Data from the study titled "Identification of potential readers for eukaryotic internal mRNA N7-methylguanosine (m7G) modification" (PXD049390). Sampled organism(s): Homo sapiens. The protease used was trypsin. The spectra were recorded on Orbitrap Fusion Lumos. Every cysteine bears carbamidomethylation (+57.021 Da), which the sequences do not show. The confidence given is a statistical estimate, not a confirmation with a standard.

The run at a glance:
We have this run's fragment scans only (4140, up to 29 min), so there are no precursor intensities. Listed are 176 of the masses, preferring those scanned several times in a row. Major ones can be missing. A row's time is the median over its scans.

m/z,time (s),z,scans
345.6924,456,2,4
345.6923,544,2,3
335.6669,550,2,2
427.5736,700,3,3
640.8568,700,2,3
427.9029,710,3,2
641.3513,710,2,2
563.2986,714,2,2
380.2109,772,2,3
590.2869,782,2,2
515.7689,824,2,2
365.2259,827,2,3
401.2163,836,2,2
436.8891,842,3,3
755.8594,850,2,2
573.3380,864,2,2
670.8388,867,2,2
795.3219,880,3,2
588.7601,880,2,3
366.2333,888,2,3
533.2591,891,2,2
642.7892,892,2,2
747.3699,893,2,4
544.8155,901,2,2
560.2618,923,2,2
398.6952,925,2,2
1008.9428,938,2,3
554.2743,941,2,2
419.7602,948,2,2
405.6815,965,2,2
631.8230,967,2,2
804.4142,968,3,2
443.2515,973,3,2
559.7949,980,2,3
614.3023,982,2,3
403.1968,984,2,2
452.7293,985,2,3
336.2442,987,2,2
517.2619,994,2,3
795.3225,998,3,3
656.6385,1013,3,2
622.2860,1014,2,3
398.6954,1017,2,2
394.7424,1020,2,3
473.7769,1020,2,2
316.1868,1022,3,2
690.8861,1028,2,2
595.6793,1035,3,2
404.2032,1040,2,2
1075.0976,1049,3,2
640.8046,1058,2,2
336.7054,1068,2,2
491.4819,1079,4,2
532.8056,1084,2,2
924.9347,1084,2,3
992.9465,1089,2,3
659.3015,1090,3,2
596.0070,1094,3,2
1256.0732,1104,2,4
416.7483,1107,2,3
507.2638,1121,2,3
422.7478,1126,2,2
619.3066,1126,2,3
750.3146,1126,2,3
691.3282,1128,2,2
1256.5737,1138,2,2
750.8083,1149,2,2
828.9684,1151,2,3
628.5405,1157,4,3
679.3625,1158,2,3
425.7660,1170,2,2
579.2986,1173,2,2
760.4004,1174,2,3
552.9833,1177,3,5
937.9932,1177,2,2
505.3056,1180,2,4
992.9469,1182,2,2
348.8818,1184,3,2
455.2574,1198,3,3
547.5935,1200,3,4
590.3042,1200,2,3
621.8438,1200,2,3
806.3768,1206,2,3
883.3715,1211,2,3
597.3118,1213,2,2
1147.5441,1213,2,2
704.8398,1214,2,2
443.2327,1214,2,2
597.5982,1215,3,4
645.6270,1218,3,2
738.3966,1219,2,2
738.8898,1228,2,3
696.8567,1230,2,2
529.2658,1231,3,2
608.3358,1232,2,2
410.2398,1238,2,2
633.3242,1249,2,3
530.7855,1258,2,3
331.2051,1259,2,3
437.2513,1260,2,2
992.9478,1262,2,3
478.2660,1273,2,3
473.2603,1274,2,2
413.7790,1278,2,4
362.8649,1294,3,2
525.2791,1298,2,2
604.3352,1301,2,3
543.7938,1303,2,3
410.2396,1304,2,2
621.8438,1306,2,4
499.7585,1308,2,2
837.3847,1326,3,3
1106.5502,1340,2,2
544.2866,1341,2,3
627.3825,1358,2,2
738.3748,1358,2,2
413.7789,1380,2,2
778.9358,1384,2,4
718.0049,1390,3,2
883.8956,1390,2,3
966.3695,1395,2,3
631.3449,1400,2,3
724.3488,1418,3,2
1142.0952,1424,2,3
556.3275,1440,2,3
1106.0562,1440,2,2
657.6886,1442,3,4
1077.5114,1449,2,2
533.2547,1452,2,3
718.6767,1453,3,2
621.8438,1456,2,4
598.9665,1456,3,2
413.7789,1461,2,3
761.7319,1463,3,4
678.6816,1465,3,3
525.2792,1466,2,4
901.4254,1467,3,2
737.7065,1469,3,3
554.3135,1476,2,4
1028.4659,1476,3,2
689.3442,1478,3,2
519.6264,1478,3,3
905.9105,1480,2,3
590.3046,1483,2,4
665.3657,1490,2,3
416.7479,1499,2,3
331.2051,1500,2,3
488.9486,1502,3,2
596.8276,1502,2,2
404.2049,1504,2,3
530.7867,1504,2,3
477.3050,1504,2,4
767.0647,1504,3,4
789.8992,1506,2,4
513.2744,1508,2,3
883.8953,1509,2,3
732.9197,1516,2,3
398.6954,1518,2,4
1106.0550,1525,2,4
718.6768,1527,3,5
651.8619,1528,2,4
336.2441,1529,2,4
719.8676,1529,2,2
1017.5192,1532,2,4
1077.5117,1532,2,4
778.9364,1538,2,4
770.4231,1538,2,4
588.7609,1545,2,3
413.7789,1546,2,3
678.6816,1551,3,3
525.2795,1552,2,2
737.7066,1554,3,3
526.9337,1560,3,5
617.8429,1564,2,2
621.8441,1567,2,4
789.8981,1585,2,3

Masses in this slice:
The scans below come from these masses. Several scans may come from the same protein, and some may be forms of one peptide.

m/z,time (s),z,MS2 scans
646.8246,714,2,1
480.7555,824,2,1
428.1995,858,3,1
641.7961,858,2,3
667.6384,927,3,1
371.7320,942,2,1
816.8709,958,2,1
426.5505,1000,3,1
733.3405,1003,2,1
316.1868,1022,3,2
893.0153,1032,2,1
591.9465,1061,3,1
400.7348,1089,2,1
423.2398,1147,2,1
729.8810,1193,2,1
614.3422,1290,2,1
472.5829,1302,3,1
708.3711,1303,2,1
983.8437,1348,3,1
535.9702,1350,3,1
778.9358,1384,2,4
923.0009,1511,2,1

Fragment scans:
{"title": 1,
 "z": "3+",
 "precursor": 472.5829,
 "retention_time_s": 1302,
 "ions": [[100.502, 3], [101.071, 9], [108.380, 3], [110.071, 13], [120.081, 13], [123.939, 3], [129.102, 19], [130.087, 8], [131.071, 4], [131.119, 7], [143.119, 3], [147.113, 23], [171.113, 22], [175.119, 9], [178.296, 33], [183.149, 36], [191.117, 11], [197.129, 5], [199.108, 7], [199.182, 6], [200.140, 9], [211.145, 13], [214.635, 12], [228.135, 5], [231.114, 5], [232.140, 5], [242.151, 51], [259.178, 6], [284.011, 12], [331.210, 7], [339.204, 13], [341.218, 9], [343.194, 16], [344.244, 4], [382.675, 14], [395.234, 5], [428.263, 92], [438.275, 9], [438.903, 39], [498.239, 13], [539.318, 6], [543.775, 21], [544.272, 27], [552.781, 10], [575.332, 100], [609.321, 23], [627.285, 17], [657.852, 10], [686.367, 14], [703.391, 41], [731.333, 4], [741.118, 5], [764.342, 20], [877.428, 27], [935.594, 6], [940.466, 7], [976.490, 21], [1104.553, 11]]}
Candidate peptides:
1) TPIQVLHEYGMK: 0.99
What each peak is:
* 101.07 = immonium Q
* 110.07 = immonium H
* 129.10 = y1-H2O
* 130.09 = y1-NH3
* 147.11 = y1
* 171.11 = a2
* 199.11 = b2
* 339.20 = int(PIQ)
* 341.22 = int(IQV)
* 382.68 = y6(2+)
* 395.23 = b7(2+)
* 438.28 = int(PIQV)
* 438.90 = y11(3+)
* 498.24 = y4
* 539.32 = b5
* 543.78 = y9-H2O(2+)
* 544.27 = y9-NH3(2+)
* 552.78 = y9(2+)
* 609.32 = y10(2+)
* 627.29 = y5
* 657.85 = y11(2+)
* 764.34 = y6
* 877.43 = y7
* 976.49 = y8
* 1104.55 = y9

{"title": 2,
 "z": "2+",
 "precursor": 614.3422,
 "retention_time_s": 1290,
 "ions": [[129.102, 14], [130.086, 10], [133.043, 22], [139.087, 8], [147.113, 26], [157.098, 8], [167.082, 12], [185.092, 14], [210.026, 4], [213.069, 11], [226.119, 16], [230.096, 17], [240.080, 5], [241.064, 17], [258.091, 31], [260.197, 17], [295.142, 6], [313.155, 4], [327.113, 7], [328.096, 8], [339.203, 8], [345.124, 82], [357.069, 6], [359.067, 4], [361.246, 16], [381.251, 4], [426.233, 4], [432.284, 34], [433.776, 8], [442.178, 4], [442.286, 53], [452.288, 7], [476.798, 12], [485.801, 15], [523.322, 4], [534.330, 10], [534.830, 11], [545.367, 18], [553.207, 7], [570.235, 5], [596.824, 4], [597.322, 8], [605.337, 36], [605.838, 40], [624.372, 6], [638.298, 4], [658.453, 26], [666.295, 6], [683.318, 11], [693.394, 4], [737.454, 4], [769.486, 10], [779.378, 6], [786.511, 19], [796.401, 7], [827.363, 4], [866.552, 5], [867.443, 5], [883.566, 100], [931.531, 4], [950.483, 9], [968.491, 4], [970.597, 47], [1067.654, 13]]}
Candidate peptides:
1) CPLKDPKELK: 0.90
What each peak is:
* 129.10 = y1-H2O
* 130.09 = y1-NH3
* 133.04 = a1
* 147.11 = y1
* 230.10 = a2
* 240.08 = b2-H2O
* 258.09 = b2
* 260.20 = y2
* 476.80 = y8-H2O(2+)
* 485.80 = y8(2+)
* 534.33 = y9(2+)
* 534.83 = y9(2+) iso1
* 605.34 = parent-H2O(2+)
* 605.84 = parent-H2O(2+) iso1
* 950.48 = b8-H2O
* 968.49 = b8
* 970.60 = y8
* 1067.65 = y9

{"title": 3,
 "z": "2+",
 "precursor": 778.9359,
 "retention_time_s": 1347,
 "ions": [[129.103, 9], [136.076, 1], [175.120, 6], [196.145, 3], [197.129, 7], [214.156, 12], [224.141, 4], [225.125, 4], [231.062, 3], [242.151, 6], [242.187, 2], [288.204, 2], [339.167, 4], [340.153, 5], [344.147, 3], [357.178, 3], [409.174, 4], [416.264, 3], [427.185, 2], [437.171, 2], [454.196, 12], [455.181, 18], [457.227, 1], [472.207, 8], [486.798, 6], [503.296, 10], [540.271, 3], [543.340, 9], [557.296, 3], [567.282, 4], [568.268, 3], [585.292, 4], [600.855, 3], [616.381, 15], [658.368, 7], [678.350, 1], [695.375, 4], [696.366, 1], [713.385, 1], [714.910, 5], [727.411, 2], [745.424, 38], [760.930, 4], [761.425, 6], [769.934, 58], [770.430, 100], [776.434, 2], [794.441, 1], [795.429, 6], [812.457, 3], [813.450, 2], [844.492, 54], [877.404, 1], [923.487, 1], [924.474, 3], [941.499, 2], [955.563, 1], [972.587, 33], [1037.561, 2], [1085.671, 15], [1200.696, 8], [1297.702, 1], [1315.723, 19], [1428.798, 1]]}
Candidate peptides:
1) QLDDLKVELSQLR: 0.99
What each peak is:
* 175.12 = y1
* 214.16 = a2
* 224.14 = b2-H2O
* 225.13 = b2-NH3
* 231.06 = int(DD)
* 242.15 = b2
* 242.19 = int(LK)
* 288.20 = y2
* 339.17 = b3-H2O
* 340.15 = b3-NH3
* 344.15 = int(LDD)
* 357.18 = b3
* 416.26 = y3
* 454.20 = b4-H2O
* 455.18 = b4-NH3
* 472.21 = b4
* 486.80 = y8(2+)
* 503.30 = y4
* 543.34 = y9(2+)
* 557.30 = a5
* 567.28 = b5-H2O
* 568.27 = b5-NH3
* 585.29 = b5
* 600.86 = y10(2+)
* 616.38 = y5
* 658.37 = y11(2+)
* 695.38 = b6-H2O
* 696.37 = b6-NH3
* 713.39 = b6
* 714.91 = y12(2+)
* 727.41 = y6-H2O
* 745.42 = y6
* 769.93 = parent-H2O(2+)
* 770.43 = parent-NH3(2+)
* 794.44 = b7-H2O
* 795.43 = b7-NH3
* 812.46 = b7
* 844.49 = y7
* 923.49 = b8-H2O
* 924.47 = b8-NH3
* 941.50 = b8
* 955.56 = y8-NH3
* 972.59 = y8
* 1037.56 = b9-NH3
* 1085.67 = y9
* 1200.70 = y10
* 1315.72 = y11

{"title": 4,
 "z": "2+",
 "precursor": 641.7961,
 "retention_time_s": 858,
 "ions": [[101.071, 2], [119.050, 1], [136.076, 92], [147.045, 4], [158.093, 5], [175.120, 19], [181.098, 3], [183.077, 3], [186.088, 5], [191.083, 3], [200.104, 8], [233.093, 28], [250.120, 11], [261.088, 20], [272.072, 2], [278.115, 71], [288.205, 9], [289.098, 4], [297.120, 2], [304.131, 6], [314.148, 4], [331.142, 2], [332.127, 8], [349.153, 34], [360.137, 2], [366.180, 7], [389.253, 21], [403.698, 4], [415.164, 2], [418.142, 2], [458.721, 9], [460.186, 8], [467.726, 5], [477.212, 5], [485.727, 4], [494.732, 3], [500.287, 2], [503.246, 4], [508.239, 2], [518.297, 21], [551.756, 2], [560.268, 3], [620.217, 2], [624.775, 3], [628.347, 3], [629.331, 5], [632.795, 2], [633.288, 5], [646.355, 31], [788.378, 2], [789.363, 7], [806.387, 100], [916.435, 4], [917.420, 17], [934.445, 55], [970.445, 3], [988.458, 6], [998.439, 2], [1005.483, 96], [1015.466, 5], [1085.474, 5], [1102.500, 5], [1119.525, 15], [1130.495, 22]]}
Candidate peptides:
1) YNAQCQETIR: 0.99
What each peak is:
* 101.07 = immonium Q
* 136.08 = immonium Y
* 158.09 = y1-NH3
* 175.12 = y1
* 186.09 = int(NA)
* 200.10 = int(AQ)
* 250.12 = a2
* 261.09 = b2-NH3
* 278.12 = b2
* 288.21 = y2
* 289.10 = int(QC)
* 314.15 = int(NAQ)
* 331.14 = b3-H2O
* 332.13 = b3-NH3
* 349.15 = b3
* 360.14 = int(AQC)
* 389.25 = y3
* 403.70 = y6(2+)
* 418.14 = int(CQE)
* 458.72 = y7-H2O(2+)
* 460.19 = b4-NH3
* 467.73 = y7(2+)
* 477.21 = b4
* 494.73 = y8-NH3(2+)
* 500.29 = y4-H2O
* 503.25 = y8(2+)
* 518.30 = y4
* 551.76 = y9-NH3(2+)
* 560.27 = y9(2+)
* 620.22 = b5-NH3
* 628.35 = y5-H2O
* 629.33 = y5-NH3
* 632.80 = parent-H2O(2+)
* 633.29 = parent-NH3(2+)
* 646.36 = y5
* 788.38 = y6-H2O
* 789.36 = y6-NH3
* 806.39 = y6
* 916.44 = y7-H2O
* 917.42 = y7-NH3
* 934.45 = y7
* 988.46 = y8-NH3
* 1005.48 = y8
* 1102.50 = y9-NH3
* 1119.53 = y9

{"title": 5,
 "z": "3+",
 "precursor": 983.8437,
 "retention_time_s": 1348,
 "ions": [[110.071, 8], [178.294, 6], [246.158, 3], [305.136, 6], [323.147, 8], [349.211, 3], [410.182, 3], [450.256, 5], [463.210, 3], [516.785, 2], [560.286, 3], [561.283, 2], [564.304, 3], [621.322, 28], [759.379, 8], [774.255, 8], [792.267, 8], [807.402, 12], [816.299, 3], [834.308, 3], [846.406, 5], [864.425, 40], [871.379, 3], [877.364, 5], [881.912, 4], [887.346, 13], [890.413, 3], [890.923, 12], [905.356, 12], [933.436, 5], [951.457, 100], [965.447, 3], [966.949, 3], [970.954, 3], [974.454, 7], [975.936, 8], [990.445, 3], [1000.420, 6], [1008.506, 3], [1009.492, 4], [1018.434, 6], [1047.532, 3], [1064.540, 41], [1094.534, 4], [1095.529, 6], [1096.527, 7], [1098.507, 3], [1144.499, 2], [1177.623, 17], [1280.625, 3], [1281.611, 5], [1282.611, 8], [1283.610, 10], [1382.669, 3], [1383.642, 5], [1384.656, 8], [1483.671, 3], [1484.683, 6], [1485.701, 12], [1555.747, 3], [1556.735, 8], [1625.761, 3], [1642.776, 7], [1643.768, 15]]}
Candidate peptides: no peptide assigned

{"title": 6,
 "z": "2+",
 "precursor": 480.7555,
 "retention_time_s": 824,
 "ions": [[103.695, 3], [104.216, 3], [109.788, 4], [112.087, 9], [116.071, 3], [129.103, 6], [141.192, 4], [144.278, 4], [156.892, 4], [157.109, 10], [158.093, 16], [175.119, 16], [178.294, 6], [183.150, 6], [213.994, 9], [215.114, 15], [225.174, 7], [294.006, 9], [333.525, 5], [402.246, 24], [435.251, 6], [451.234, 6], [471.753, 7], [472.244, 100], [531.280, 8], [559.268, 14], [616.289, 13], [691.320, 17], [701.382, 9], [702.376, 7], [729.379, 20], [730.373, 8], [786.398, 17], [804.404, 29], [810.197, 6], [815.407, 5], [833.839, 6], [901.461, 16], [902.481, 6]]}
Candidate peptides:
1) RICEGLGR: 0.99
What each peak is:
* 112.09 = immonium R-NH3
* 157.11 = y1-H2O
* 158.09 = y1-NH3
* 175.12 = y1
* 215.11 = y2-NH3
* 402.25 = y4
* 471.75 = parent-H2O(2+)
* 472.24 = parent-NH3(2+)
* 559.27 = b4
* 616.29 = b5
* 691.32 = y6
* 701.38 = a6
* 729.38 = b6
* 786.40 = b7
* 804.40 = y7

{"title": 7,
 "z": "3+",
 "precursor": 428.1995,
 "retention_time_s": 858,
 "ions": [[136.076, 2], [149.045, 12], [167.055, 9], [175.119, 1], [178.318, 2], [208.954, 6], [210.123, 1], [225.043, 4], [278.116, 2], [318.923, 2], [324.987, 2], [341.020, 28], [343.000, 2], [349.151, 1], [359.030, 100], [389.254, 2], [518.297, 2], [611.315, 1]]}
Same neutral mass as scan 4, in a different charge state and at about the same time. Recurring here: that scan's b2, b3, y1, y3 and y4.
Candidate peptides:
1) YNAQCQETIR: 0.90
What each peak is:
* 136.08 = immonium Y
* 175.12 = y1
* 278.12 = b2
* 349.15 = b3
* 389.25 = y3
* 518.30 = y4

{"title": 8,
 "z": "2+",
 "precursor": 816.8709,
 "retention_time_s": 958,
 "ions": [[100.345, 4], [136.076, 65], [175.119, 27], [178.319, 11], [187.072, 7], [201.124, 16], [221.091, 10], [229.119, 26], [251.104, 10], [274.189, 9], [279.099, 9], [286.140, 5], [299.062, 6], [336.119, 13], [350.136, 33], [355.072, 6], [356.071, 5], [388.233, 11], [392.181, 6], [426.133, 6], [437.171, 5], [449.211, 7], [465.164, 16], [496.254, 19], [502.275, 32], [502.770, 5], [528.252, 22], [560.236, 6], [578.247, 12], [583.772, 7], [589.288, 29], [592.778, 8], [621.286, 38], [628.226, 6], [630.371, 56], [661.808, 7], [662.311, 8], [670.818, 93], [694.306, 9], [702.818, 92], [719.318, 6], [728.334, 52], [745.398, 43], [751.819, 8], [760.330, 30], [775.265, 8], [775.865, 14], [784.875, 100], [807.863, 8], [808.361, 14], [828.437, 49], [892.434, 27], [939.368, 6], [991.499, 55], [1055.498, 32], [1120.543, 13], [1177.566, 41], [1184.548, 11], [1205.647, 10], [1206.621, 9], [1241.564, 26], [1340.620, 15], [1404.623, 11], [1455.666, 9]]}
Candidate peptides:
1) IDYGEYM(ox)DKNNVR: 0.99
What each peak is:
* 136.08 = immonium Y
* 175.12 = y1
* 187.07 = int(GE)
* 201.12 = a2
* 221.09 = int(YG)
* 229.12 = b2
* 251.10 = int(DY-CO)
* 274.19 = y2
* 279.10 = int(DY)
* 336.12 = int(DYG)
* 350.14 = int(YGE)
* 388.23 = y3
* 392.18 = b3
* 426.13 = int(YM(ox)D)
* 465.16 = int(DYGE)
* 496.25 = y8-CH4SO(2+)
* 502.28 = y4
* 528.25 = y8(2+)
* 560.24 = b5-H2O
* 578.25 = b5
* 583.77 = y9-H2O(2+)
* 589.29 = y10-CH4SO(2+)
* 592.78 = y9(2+)
* 621.29 = y10(2+)
* 630.37 = y5
* 670.82 = y11-CH4SO(2+)
* 694.31 = y11-NH3(2+)
* 702.82 = y11(2+)
* 728.33 = y12-CH4SO(2+)
* 745.40 = y6
* 751.82 = y12-NH3(2+)
* 760.33 = y12(2+)
* 784.88 = parent-CH4SO(2+)
* 807.86 = parent-H2O(2+)
* 808.36 = parent-NH3(2+)
* 828.44 = y7-CH4SO
* 892.43 = y7
* 991.50 = y8-CH4SO
* 1055.50 = y8
* 1120.54 = y9-CH4SO
* 1177.57 = y10-CH4SO
* 1184.55 = y9
* 1241.56 = y10
* 1340.62 = y11-CH4SO
* 1404.62 = y11
* 1455.67 = y12-CH4SO

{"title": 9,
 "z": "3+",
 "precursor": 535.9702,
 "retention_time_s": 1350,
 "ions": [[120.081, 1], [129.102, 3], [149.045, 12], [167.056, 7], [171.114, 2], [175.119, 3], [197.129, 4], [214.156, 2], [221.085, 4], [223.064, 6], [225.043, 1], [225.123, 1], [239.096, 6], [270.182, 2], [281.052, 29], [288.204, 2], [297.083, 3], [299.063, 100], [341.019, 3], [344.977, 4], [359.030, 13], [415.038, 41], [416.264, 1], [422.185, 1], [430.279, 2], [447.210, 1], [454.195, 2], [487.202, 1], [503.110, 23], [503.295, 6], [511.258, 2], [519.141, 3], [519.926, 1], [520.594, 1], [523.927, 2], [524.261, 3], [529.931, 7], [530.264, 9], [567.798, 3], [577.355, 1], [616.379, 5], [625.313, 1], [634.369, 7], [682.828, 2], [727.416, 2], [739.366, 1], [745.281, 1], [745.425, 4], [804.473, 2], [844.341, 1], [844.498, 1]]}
Candidate peptides:
1) VAVVTGSTSGIGFAIAR: 0.90
What each peak is:
* 120.08 = immonium F
* 171.11 = b2
* 175.12 = y1
* 270.18 = b3
* 430.28 = y4
* 577.36 = y5
* 634.37 = y6
* 804.47 = y8

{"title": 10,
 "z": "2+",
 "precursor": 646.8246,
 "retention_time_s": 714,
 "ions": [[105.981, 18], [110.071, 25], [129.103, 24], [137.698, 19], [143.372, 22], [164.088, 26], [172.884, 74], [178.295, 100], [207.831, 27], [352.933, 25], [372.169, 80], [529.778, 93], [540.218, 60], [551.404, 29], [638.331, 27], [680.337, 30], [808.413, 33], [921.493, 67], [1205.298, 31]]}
Candidate peptides:
1) AYHLQKSTCGK: 0.90
What each peak is:
* 110.07 = immonium H
* 129.10 = y1-H2O
* 372.17 = b3
* 529.78 = y9(2+)
* 680.34 = y6
* 808.41 = y7
* 921.49 = y8

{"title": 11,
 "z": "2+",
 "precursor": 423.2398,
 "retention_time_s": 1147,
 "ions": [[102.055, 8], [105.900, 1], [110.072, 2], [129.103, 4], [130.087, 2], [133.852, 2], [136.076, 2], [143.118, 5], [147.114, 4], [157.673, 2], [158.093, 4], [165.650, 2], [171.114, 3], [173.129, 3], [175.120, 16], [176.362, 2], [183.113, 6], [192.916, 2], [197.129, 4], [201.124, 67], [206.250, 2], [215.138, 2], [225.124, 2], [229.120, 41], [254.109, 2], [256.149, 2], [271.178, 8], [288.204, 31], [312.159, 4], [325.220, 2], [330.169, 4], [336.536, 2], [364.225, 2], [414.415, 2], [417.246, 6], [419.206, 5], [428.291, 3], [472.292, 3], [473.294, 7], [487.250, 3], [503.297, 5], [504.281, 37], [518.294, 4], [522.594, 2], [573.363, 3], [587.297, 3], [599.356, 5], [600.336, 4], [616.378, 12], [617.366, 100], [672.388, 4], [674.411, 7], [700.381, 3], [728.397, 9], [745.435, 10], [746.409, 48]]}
Candidate peptides:
1) VELSQ(deam)LR: 0.99
What each peak is:
* 102.06 = immonium E
* 158.09 = y1-NH3
* 175.12 = y1
* 201.12 = a2
* 229.12 = b2
* 271.18 = y2-NH3
* 288.20 = y2
* 312.16 = int(ELS-H2O)
* 330.17 = int(ELS)
* 417.25 = y3
* 487.25 = y4-NH3
* 504.28 = y4
* 599.36 = y5-H2O
* 600.34 = y5-NH3
* 617.37 = y5
* 728.40 = y6-H2O
* 746.41 = y6

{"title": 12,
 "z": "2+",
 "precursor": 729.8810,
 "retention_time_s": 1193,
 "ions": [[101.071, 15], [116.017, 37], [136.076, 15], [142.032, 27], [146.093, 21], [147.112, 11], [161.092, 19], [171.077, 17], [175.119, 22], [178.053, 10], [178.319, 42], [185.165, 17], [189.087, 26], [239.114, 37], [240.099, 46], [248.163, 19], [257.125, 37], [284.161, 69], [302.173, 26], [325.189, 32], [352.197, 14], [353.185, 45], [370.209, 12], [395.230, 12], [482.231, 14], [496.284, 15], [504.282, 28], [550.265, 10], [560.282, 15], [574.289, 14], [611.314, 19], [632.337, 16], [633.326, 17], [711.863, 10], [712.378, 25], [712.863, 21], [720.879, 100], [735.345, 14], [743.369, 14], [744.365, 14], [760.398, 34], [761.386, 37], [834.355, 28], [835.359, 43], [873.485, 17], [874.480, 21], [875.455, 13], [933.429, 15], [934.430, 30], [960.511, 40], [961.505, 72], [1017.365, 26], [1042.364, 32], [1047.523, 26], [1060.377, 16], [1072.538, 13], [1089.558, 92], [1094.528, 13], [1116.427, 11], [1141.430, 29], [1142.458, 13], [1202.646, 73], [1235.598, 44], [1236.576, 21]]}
Candidate peptides:
1) QQIQSIQQ(deam)SIER: 0.65
2) QQIQSIQ(deam)QSIER: 0.20
3) QQIQ(deam)SIQQSIER: 0.10
Localization is not certain.
What each peak is for the first candidate:
* 101.07 = a1
* 175.12 = y1
* 239.11 = b2-H2O
* 240.10 = b2-NH3
* 257.13 = b2
* 352.20 = b3-H2O
* 353.19 = b3-NH3
* 370.21 = b3
* 504.28 = y4
* 633.33 = y5
* 720.88 = parent-H2O(2+)
* 743.37 = y6-H2O
* 744.37 = y6-NH3
* 761.39 = y6
* 874.48 = y7
* 961.51 = y8
* 1072.54 = y9-NH3
* 1089.56 = y9
* 1202.65 = y10

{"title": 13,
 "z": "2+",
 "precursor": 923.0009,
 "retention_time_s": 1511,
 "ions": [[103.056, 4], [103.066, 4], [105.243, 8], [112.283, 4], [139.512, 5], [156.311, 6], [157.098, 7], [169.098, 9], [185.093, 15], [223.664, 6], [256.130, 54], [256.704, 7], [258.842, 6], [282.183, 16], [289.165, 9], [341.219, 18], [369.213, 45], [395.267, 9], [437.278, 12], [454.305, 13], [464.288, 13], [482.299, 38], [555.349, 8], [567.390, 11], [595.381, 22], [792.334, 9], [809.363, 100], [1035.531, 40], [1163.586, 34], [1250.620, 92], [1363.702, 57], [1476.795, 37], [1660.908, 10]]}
Candidate peptides:
1) SPALLLSQLLPYMENR: 0.99
What each peak is:
* 157.10 = a2
* 169.10 = int(PA)
* 185.09 = b2
* 256.13 = b3
* 282.18 = int(PAL)
* 289.17 = y2
* 341.22 = a4
* 369.21 = b4
* 395.27 = int(PALL)
* 454.31 = a5
* 464.29 = b5-H2O
* 482.30 = b5
* 567.39 = a6
* 595.38 = b6
* 792.33 = y6-NH3
* 809.36 = y6
* 1035.53 = y8
* 1163.59 = y9
* 1250.62 = y10
* 1363.70 = y11
* 1476.80 = y12
* 1660.91 = y14

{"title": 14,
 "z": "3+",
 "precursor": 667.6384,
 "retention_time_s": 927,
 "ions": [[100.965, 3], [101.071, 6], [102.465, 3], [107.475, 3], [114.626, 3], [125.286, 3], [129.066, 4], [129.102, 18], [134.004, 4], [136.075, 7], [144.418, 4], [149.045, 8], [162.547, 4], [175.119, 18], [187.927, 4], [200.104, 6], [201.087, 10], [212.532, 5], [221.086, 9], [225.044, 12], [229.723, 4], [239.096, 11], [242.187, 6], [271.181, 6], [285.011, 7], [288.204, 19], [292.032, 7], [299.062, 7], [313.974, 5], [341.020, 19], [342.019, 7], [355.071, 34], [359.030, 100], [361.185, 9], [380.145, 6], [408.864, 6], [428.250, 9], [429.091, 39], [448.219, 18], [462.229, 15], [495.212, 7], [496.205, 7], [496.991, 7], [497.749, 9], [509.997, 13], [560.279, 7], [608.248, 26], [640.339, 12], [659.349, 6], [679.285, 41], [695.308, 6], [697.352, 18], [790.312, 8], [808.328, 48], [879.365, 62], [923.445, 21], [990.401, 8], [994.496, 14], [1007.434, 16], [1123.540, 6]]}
Candidate peptides:
1) IKADPDGPEAQAEACSGER: 0.99
What each peak is:
* 101.07 = immonium Q
* 175.12 = y1
* 200.10 = int(AQ)
* 201.09 = int(EA)
* 242.19 = b2
* 361.19 = y3
* 428.25 = b4
* 448.22 = y4
* 462.23 = b9(2+)
* 495.21 = y9-H2O(2+)
* 496.21 = int(PDGPE)
* 497.75 = b10(2+)
* 608.25 = y5
* 640.34 = b6
* 679.29 = y6
* 697.35 = b7
* 790.31 = y7-H2O
* 808.33 = y7
* 879.37 = y8
* 923.45 = b9
* 990.40 = y9-NH3
* 994.50 = b10
* 1007.43 = y9

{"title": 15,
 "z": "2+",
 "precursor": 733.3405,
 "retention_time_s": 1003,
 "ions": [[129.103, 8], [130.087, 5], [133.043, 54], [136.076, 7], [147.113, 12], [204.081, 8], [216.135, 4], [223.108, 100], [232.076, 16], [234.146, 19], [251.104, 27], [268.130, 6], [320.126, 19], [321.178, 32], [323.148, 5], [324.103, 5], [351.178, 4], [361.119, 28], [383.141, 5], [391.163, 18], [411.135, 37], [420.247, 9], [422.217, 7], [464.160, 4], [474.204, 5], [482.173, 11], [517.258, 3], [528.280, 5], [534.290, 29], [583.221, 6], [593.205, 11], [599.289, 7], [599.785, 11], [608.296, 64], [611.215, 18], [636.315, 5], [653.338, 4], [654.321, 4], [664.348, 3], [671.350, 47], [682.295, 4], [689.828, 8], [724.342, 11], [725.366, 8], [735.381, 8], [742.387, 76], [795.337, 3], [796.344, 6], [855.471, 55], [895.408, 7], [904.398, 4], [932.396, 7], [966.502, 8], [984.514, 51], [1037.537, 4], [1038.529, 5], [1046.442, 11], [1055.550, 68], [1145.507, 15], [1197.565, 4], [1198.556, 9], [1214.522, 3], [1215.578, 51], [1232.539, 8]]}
Candidate peptides:
1) SYCAEIAHNVSSK: 0.99
What each peak is:
* 129.10 = y1-H2O
* 130.09 = y1-NH3
* 133.04 = immonium C(cam)
* 136.08 = immonium Y
* 147.11 = y1
* 204.08 = int(CA-CO)
* 216.14 = y2-H2O
* 223.11 = a2
* 232.08 = int(CA)
* 234.15 = y2
* 251.10 = b2
* 321.18 = y3
* 323.15 = int(AHN)
* 324.10 = int(YC)
* 351.18 = int(HNV)
* 361.12 = int(CAE)
* 383.14 = a3
* 411.14 = b3
* 420.25 = y4
* 422.22 = int(AHNV)
* 464.16 = b4-H2O
* 474.20 = int(CAEI)
* 482.17 = b4
* 517.26 = y5-NH3
* 528.28 = y10(2+)
* 534.29 = y5
* 583.22 = a5
* 593.21 = b5-H2O
* 599.29 = y11-H2O(2+)
* 599.79 = y11-NH3(2+)
* 608.30 = y11(2+)
* 611.22 = b5
* 653.34 = y6-H2O
* 654.32 = y6-NH3
* 671.35 = y6
* 689.83 = y12(2+)
* 724.34 = parent-H2O(2+)
* 725.37 = y7-NH3
* 742.39 = y7
* 795.34 = b7
* 855.47 = y8
* 904.40 = a8
* 932.40 = b8
* 966.50 = y9-H2O
* 984.51 = y9
* 1037.54 = y10-H2O
* 1038.53 = y10-NH3
* 1046.44 = b9
* 1055.55 = y10
* 1145.51 = b10
* 1197.57 = y11-H2O
* 1198.56 = y11-NH3
* 1214.52 = b11-H2O
* 1215.58 = y11
* 1232.54 = b11

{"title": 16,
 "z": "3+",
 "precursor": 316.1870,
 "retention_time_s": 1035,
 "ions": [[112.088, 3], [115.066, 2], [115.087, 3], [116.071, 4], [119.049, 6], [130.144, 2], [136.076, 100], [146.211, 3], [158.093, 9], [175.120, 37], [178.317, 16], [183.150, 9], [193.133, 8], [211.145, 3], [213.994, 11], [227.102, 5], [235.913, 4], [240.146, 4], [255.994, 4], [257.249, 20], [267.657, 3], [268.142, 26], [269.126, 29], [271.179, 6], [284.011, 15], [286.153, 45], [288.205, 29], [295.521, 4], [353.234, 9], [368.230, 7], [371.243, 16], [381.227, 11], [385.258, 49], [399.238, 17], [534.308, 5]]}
Candidate peptides:
1) ERLYPLR: 0.98
What each peak is:
* 112.09 = immonium R-NH3
* 136.08 = immonium Y
* 158.09 = y1-NH3
* 175.12 = y1
* 183.15 = int(PL-CO)
* 193.13 = y3(2+)
* 211.15 = int(PL)
* 268.14 = b2-H2O
* 269.13 = b2-NH3
* 271.18 = y2-NH3
* 286.15 = b2
* 288.21 = y2
* 368.23 = y3-NH3
* 371.24 = a3
* 381.23 = b3-H2O
* 385.26 = y3
* 399.24 = b3

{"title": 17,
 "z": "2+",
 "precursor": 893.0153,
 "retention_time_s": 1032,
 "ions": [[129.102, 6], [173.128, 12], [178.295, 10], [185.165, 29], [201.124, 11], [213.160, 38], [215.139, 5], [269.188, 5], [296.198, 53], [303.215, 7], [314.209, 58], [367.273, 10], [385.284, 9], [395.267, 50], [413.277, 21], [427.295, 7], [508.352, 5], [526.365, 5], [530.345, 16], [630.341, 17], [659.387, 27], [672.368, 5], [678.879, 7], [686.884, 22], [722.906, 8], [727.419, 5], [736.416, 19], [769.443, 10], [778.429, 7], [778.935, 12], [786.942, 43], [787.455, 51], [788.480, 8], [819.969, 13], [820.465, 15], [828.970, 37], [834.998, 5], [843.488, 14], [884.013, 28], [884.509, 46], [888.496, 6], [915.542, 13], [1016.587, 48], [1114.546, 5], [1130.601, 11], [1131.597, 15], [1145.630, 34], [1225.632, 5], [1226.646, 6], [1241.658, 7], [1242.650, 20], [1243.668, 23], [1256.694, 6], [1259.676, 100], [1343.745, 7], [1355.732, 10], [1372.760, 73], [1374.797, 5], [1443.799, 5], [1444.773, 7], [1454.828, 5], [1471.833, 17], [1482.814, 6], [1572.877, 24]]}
Candidate peptides:
1) VLTVINQ(deam)TQKENLRK: 0.99
What each peak is:
* 129.10 = y1-H2O
* 173.13 = int(TV-CO)
* 185.17 = a2
* 201.12 = int(TV)
* 213.16 = b2
* 215.14 = int(LT)
* 296.20 = b3-H2O
* 303.22 = y2
* 314.21 = b3
* 385.28 = a4
* 395.27 = b4-H2O
* 413.28 = b4
* 427.30 = int(LTVI)
* 508.35 = b5-H2O
* 526.37 = b5
* 530.35 = y4
* 630.34 = y10(2+)
* 659.39 = y5
* 686.88 = y11(2+)
* 727.42 = y12-H2O(2+)
* 736.42 = y12(2+)
* 769.44 = b7
* 778.43 = y13-NH3(2+)
* 778.94 = y13-NH3(2+) iso1
* 786.94 = y13(2+)
* 819.97 = b14(2+)
* 820.47 = b14(2+) iso1
* 843.49 = y14(2+)
* 884.01 = parent-H2O(2+)
* 884.51 = parent-NH3(2+)
* 915.54 = y7
* 1016.59 = y8
* 1145.63 = y9
* 1241.66 = y10-H2O
* 1242.65 = y10-NH3
* 1259.68 = y10
* 1355.73 = y11-NH3
* 1372.76 = y11
* 1454.83 = a13
* 1471.83 = y12
* 1482.81 = b13
* 1572.88 = y13

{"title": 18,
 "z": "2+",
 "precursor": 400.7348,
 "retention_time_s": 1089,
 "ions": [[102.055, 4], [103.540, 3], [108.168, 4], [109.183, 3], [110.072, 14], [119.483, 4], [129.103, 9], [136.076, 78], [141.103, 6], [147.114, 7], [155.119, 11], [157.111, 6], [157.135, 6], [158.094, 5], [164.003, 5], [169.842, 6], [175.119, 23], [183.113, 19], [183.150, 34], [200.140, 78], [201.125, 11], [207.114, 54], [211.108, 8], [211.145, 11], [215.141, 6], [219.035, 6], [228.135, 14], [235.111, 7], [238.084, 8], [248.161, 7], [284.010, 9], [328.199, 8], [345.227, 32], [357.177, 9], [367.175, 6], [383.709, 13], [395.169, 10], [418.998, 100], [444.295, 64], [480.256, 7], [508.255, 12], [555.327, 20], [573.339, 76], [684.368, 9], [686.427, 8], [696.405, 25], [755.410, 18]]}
Candidate peptides:
1) NLEVGIR: 0.85
What each peak is:
* 102.06 = immonium E
* 157.11 = y1-H2O
* 158.09 = y1-NH3
* 175.12 = y1
* 200.14 = a2
* 211.11 = b2-NH3
* 228.14 = b2
* 328.20 = y3-NH3
* 345.23 = y3
* 357.18 = b3
* 444.30 = y4
* 555.33 = y5-H2O
* 573.34 = y5
* 686.43 = y6

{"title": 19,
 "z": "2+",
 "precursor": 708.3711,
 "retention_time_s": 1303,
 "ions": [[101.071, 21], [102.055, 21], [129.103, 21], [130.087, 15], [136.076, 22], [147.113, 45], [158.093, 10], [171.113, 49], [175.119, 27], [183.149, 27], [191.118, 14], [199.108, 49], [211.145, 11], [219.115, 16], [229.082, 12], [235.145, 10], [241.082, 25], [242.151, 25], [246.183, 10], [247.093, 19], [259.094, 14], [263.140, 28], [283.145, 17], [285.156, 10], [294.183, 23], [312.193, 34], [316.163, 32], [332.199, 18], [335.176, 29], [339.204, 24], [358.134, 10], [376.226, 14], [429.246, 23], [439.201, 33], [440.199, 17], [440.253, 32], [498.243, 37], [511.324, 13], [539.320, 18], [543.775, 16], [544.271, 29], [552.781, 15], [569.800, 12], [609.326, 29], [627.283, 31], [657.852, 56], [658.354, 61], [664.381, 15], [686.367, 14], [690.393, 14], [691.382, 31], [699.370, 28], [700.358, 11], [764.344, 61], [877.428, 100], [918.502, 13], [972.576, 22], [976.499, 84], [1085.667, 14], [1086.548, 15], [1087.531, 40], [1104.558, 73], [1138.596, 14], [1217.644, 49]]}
Same neutral mass as scan 1, at another charge and at about the same time. The peaks in common include that scan's y5, y6, y7, y8, y9, y9(2+), y10(2+) and y11(2+).
Candidate peptides:
1) TPIQVLHEYGMK: 0.99
What each peak is:
* 101.07 = immonium Q
* 102.06 = immonium E
* 129.10 = y1-H2O
* 130.09 = y1-NH3
* 136.08 = immonium Y
* 147.11 = y1
* 171.11 = a2
* 183.15 = int(PI-CO)
* 199.11 = b2
* 211.15 = int(PI)
* 242.15 = int(IQ)
* 294.18 = b3-H2O
* 312.19 = b3
* 335.18 = y3
* 339.20 = int(PIQ)
* 440.25 = b4
* 498.24 = y4
* 511.32 = a5
* 539.32 = b5
* 543.78 = y9-H2O(2+)
* 544.27 = y9-NH3(2+)
* 552.78 = y9(2+)
* 569.80 = b10(2+)
* 609.33 = y10(2+)
* 627.28 = y5
* 657.85 = y11(2+)
* 658.35 = y11(2+) iso1
* 699.37 = parent-H2O(2+)
* 764.34 = y6
* 877.43 = y7
* 918.50 = b8
* 976.50 = y8
* 1086.55 = y9-H2O
* 1087.53 = y9-NH3
* 1104.56 = y9
* 1138.60 = b10
* 1217.64 = y10

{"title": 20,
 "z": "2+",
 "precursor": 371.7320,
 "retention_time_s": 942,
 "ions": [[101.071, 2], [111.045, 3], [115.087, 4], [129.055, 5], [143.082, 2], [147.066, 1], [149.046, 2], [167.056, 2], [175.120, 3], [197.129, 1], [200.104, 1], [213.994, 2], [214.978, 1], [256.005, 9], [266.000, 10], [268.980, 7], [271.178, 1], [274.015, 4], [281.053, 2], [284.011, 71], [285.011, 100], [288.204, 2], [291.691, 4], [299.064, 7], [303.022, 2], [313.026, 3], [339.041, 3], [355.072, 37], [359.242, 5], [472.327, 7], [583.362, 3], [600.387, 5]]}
Candidate peptides:
1) AAQLAIR: 0.85
What each peak is:
* 101.07 = immonium Q
* 115.09 = a2
* 143.08 = b2
* 175.12 = y1
* 271.18 = y2-NH3
* 288.20 = y2
* 359.24 = y3
* 472.33 = y4
* 583.36 = y5-NH3
* 600.39 = y5

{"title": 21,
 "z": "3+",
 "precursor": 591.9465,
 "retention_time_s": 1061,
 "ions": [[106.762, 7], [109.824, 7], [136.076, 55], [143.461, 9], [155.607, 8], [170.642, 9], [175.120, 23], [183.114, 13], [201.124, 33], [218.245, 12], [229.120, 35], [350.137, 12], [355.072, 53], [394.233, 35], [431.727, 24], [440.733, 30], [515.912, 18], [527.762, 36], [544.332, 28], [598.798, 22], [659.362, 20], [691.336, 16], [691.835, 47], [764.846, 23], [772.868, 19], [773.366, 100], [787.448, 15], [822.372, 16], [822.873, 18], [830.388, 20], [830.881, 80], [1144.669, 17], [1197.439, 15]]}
Compared with scan 8, this peptide measures about 141.09 Da heavier. Recurring here: scan 8's b2 and y1. Moved by the same mass, divided by the ion's charge: that scan's y8(2+) to 598.80 (y9(2+) here), y10(2+) to 691.84 (y11(2+) here), y11(2+) to 773.37 (y12(2+) here), y12(2+) to 830.88 (y13(2+) here).
Candidate peptides:
1) IDYGEYMDKN(deam)NVRR: 0.90
2) IDYGEYMDKNN(deam)VRR: 0.10
Localization is not certain.
What each peak is for the first candidate:
* 136.08 = immonium Y
* 175.12 = y1
* 201.12 = a2
* 229.12 = b2
* 350.14 = int(YGE)
* 394.23 = y6(2+)
* 515.91 = y12(3+)
* 544.33 = y4
* 598.80 = y9(2+)
* 659.36 = y5
* 691.84 = y11(2+)
* 764.85 = y12-NH3(2+)
* 773.37 = y12(2+)
* 787.45 = y6
* 822.37 = y13-NH3(2+)
* 822.87 = y13-NH3(2+) iso1
* 830.88 = y13(2+)

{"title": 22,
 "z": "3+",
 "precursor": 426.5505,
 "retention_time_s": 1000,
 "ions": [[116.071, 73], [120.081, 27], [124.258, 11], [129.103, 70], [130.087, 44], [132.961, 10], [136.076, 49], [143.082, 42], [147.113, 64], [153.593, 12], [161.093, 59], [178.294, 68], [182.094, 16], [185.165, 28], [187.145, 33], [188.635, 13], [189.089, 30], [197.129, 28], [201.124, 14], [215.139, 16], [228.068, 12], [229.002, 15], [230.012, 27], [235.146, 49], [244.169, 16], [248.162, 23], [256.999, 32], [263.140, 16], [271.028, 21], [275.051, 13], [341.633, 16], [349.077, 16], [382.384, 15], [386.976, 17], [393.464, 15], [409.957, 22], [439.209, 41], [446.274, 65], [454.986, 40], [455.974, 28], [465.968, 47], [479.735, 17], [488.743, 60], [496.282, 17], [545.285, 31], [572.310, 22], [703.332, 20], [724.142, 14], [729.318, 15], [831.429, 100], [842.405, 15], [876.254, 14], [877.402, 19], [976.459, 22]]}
Candidate peptides: unidentified

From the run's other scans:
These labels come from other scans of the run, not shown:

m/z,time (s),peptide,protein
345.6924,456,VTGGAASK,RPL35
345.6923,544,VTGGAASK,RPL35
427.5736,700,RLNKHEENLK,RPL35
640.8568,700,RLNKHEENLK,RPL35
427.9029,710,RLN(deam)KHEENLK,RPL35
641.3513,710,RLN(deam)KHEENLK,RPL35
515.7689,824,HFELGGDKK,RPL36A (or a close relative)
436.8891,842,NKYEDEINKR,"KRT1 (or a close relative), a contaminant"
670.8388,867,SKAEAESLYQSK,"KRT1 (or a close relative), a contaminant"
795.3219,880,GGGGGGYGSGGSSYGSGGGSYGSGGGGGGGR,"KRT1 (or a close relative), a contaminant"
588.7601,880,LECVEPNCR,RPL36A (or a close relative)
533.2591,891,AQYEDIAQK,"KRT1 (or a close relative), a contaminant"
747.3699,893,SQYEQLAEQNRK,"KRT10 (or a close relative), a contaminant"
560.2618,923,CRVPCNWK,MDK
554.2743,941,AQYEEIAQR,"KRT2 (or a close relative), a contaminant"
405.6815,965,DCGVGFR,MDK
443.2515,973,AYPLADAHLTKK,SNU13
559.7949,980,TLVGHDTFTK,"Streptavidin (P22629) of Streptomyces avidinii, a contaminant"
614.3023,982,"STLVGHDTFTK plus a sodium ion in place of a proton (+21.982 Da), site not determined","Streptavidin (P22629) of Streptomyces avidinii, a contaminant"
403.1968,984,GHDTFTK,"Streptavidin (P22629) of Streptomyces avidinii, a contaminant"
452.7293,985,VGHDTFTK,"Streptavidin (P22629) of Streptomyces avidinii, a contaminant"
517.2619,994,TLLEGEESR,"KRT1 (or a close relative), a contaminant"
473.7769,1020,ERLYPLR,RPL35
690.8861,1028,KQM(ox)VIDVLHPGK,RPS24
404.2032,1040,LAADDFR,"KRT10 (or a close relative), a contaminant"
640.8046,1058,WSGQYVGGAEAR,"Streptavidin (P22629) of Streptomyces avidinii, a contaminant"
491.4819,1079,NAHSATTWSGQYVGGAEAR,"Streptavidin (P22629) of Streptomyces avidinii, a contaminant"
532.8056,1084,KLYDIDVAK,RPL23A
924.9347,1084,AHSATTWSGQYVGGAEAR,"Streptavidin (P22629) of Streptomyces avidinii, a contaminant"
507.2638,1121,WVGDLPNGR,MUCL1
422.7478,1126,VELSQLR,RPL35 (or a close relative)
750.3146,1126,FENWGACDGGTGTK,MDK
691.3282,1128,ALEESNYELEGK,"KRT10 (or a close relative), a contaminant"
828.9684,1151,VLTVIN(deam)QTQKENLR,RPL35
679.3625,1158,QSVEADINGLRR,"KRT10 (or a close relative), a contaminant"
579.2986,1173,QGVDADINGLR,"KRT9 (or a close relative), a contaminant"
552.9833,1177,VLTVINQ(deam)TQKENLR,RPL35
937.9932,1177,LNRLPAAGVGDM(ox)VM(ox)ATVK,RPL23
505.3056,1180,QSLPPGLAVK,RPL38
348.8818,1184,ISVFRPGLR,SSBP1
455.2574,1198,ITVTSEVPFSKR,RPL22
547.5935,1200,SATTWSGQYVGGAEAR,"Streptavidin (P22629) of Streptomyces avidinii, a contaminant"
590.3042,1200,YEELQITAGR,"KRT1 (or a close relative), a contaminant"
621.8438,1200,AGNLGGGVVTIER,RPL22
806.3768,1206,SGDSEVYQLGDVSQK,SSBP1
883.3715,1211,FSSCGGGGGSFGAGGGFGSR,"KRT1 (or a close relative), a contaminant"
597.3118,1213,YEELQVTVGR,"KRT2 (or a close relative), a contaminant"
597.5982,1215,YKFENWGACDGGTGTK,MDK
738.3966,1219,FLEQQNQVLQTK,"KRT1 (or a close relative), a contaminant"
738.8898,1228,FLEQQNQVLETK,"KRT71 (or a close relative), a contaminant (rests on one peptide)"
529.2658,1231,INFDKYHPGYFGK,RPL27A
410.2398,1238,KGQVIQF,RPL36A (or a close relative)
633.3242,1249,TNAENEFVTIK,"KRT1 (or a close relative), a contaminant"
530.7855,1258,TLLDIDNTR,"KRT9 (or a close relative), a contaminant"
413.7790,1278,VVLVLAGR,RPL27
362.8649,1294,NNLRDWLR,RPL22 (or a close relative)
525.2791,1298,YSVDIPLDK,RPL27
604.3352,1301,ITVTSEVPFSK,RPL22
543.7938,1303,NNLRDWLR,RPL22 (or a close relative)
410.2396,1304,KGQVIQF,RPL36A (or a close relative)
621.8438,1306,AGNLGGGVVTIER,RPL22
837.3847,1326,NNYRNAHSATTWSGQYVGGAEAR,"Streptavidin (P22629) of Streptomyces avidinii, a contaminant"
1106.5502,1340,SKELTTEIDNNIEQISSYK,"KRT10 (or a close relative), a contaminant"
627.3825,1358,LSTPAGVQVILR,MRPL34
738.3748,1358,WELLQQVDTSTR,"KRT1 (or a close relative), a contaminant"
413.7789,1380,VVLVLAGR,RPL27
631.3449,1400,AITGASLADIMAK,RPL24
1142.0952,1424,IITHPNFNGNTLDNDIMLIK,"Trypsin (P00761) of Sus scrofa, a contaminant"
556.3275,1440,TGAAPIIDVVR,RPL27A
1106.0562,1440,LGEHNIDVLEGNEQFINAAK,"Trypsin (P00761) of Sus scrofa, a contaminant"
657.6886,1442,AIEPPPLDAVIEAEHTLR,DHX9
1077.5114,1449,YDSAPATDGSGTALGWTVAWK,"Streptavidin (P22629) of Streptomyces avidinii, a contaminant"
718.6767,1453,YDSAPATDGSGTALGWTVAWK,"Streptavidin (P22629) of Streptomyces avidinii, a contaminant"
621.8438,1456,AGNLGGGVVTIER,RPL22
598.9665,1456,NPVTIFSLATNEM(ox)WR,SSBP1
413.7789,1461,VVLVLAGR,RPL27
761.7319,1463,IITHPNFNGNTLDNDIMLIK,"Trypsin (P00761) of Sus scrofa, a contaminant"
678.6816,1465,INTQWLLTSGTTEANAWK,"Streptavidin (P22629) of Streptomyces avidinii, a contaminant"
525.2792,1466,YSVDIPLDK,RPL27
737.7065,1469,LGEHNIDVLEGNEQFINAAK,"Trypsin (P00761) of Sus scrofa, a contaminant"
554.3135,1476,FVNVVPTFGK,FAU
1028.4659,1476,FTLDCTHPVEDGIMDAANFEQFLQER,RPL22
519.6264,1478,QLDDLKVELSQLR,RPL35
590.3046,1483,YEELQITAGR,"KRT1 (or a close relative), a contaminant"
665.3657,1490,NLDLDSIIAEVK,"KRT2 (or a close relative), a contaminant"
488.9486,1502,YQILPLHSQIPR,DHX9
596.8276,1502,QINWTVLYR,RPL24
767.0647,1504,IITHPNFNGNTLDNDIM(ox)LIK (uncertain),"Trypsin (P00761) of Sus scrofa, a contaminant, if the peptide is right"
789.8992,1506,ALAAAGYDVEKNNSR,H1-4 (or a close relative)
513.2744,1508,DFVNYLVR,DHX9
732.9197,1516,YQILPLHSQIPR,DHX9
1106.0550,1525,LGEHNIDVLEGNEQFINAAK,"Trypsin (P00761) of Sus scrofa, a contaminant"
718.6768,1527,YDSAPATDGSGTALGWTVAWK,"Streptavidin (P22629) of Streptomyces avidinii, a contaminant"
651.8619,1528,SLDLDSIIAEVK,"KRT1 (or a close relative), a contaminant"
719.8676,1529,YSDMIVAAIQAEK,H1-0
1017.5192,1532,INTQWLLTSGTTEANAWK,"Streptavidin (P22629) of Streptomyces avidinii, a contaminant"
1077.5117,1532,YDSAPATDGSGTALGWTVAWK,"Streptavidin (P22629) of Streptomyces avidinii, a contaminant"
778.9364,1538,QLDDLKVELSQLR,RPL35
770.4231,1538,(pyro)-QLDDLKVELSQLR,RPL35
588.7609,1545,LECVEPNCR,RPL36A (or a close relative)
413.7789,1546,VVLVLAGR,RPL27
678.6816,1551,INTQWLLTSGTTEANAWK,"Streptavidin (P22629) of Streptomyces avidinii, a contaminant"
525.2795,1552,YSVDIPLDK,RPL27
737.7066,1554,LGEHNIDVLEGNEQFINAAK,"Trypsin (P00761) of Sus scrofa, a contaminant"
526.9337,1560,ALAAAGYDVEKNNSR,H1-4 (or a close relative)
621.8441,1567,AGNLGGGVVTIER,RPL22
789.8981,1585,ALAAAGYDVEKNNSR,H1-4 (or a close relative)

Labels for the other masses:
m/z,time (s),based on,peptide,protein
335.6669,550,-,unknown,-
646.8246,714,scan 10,AYHLQKSTCGK,RPL37
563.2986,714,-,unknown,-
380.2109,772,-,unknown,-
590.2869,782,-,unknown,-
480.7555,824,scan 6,RICEGLGR,TNFAIP8L1
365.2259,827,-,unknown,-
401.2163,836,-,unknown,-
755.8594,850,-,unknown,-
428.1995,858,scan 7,YNAQCQETIR,MDK
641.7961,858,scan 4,YNAQCQETIR,MDK
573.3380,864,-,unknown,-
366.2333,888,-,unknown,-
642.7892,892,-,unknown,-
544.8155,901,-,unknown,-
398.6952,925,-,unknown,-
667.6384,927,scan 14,IKADPDGPEAQAEACSGER,NHP2
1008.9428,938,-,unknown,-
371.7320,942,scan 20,AAQLAIR,RPL32
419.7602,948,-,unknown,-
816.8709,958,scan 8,IDYGEYM(ox)DKNNVR,SSBP1
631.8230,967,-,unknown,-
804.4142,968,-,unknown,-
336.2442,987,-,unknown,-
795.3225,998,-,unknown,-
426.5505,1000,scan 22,unknown,-
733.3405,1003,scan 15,SYCAEIAHNVSSK,RPL32
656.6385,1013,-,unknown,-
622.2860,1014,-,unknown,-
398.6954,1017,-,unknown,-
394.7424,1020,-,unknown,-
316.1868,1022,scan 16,ERLYPLR,RPL35
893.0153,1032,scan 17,VLTVINQ(deam)TQKENLRK,RPL35
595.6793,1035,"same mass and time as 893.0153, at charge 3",VLTVINQ(deam)TQKENLRK,RPL35
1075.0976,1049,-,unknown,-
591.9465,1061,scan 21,IDYGEYMDKN(deam)NVRR (site uncertain),SSBP1
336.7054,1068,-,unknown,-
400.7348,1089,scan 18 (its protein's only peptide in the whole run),NLEVGIR,C19orf53 (rests on one peptide)
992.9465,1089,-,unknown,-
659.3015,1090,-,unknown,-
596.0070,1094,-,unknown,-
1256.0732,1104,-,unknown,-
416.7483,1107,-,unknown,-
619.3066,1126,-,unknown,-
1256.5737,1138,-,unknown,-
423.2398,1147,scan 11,VELSQ(deam)LR,RPL35 (or a close relative)
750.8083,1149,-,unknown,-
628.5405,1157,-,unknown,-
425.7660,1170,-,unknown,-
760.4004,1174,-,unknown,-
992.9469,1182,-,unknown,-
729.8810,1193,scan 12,QQIQSIQQ(deam)SIER (site uncertain),SNU13
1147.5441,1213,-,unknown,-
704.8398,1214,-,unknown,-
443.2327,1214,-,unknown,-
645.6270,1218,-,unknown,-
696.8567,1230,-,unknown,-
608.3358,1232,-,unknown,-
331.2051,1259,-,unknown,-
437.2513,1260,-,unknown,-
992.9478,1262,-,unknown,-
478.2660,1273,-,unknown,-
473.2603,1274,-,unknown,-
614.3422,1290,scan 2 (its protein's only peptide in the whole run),CPLKDPKELK,PGBD2 (rests on one peptide)
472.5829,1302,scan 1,TPIQVLHEYGMK,PRKRA
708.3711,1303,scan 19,TPIQVLHEYGMK,PRKRA
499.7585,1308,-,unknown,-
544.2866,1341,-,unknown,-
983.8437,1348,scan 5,unknown,-
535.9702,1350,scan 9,VAVVTGSTSGIGFAIAR,DHRS2
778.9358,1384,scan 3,QLDDLKVELSQLR,RPL35
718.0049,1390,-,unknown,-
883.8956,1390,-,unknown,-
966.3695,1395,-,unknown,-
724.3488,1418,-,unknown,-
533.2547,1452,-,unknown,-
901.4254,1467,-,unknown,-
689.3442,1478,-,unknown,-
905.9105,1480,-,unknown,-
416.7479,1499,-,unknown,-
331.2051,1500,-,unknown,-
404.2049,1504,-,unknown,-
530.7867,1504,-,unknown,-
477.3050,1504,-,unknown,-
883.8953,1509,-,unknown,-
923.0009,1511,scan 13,SPALLLSQLLPYMENR,DHRS2
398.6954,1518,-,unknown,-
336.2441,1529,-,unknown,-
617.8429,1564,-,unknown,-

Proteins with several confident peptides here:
- Scans 3, 11, 16 and 17: 4 peptides of Large ribosomal subunit protein uL29 (RPL35, P42766). These scans cover residues 20-32, 57-71 and 111-117 of its 123 residues. 1 of the peptides could also come from a close relative.
- Scans 8 and 21: 2 peptides of Single-stranded DNA-binding protein, mitochondrial (SSBP1, Q04837). These scans cover residues 114-127 of its 148 residues.
- Scans 9 and 13: 2 peptides of Dehydrogenase/reductase SDR family member 2, mitochondrial (DHRS2, Q13268). These scans cover residues 38-54 and 148-163 of its 280 residues.
- Scans 15 and 20: 2 peptides of Large ribosomal subunit protein eL32 (RPL32, P62910). These scans cover residues 94-106 and 115-121 of its 135 residues.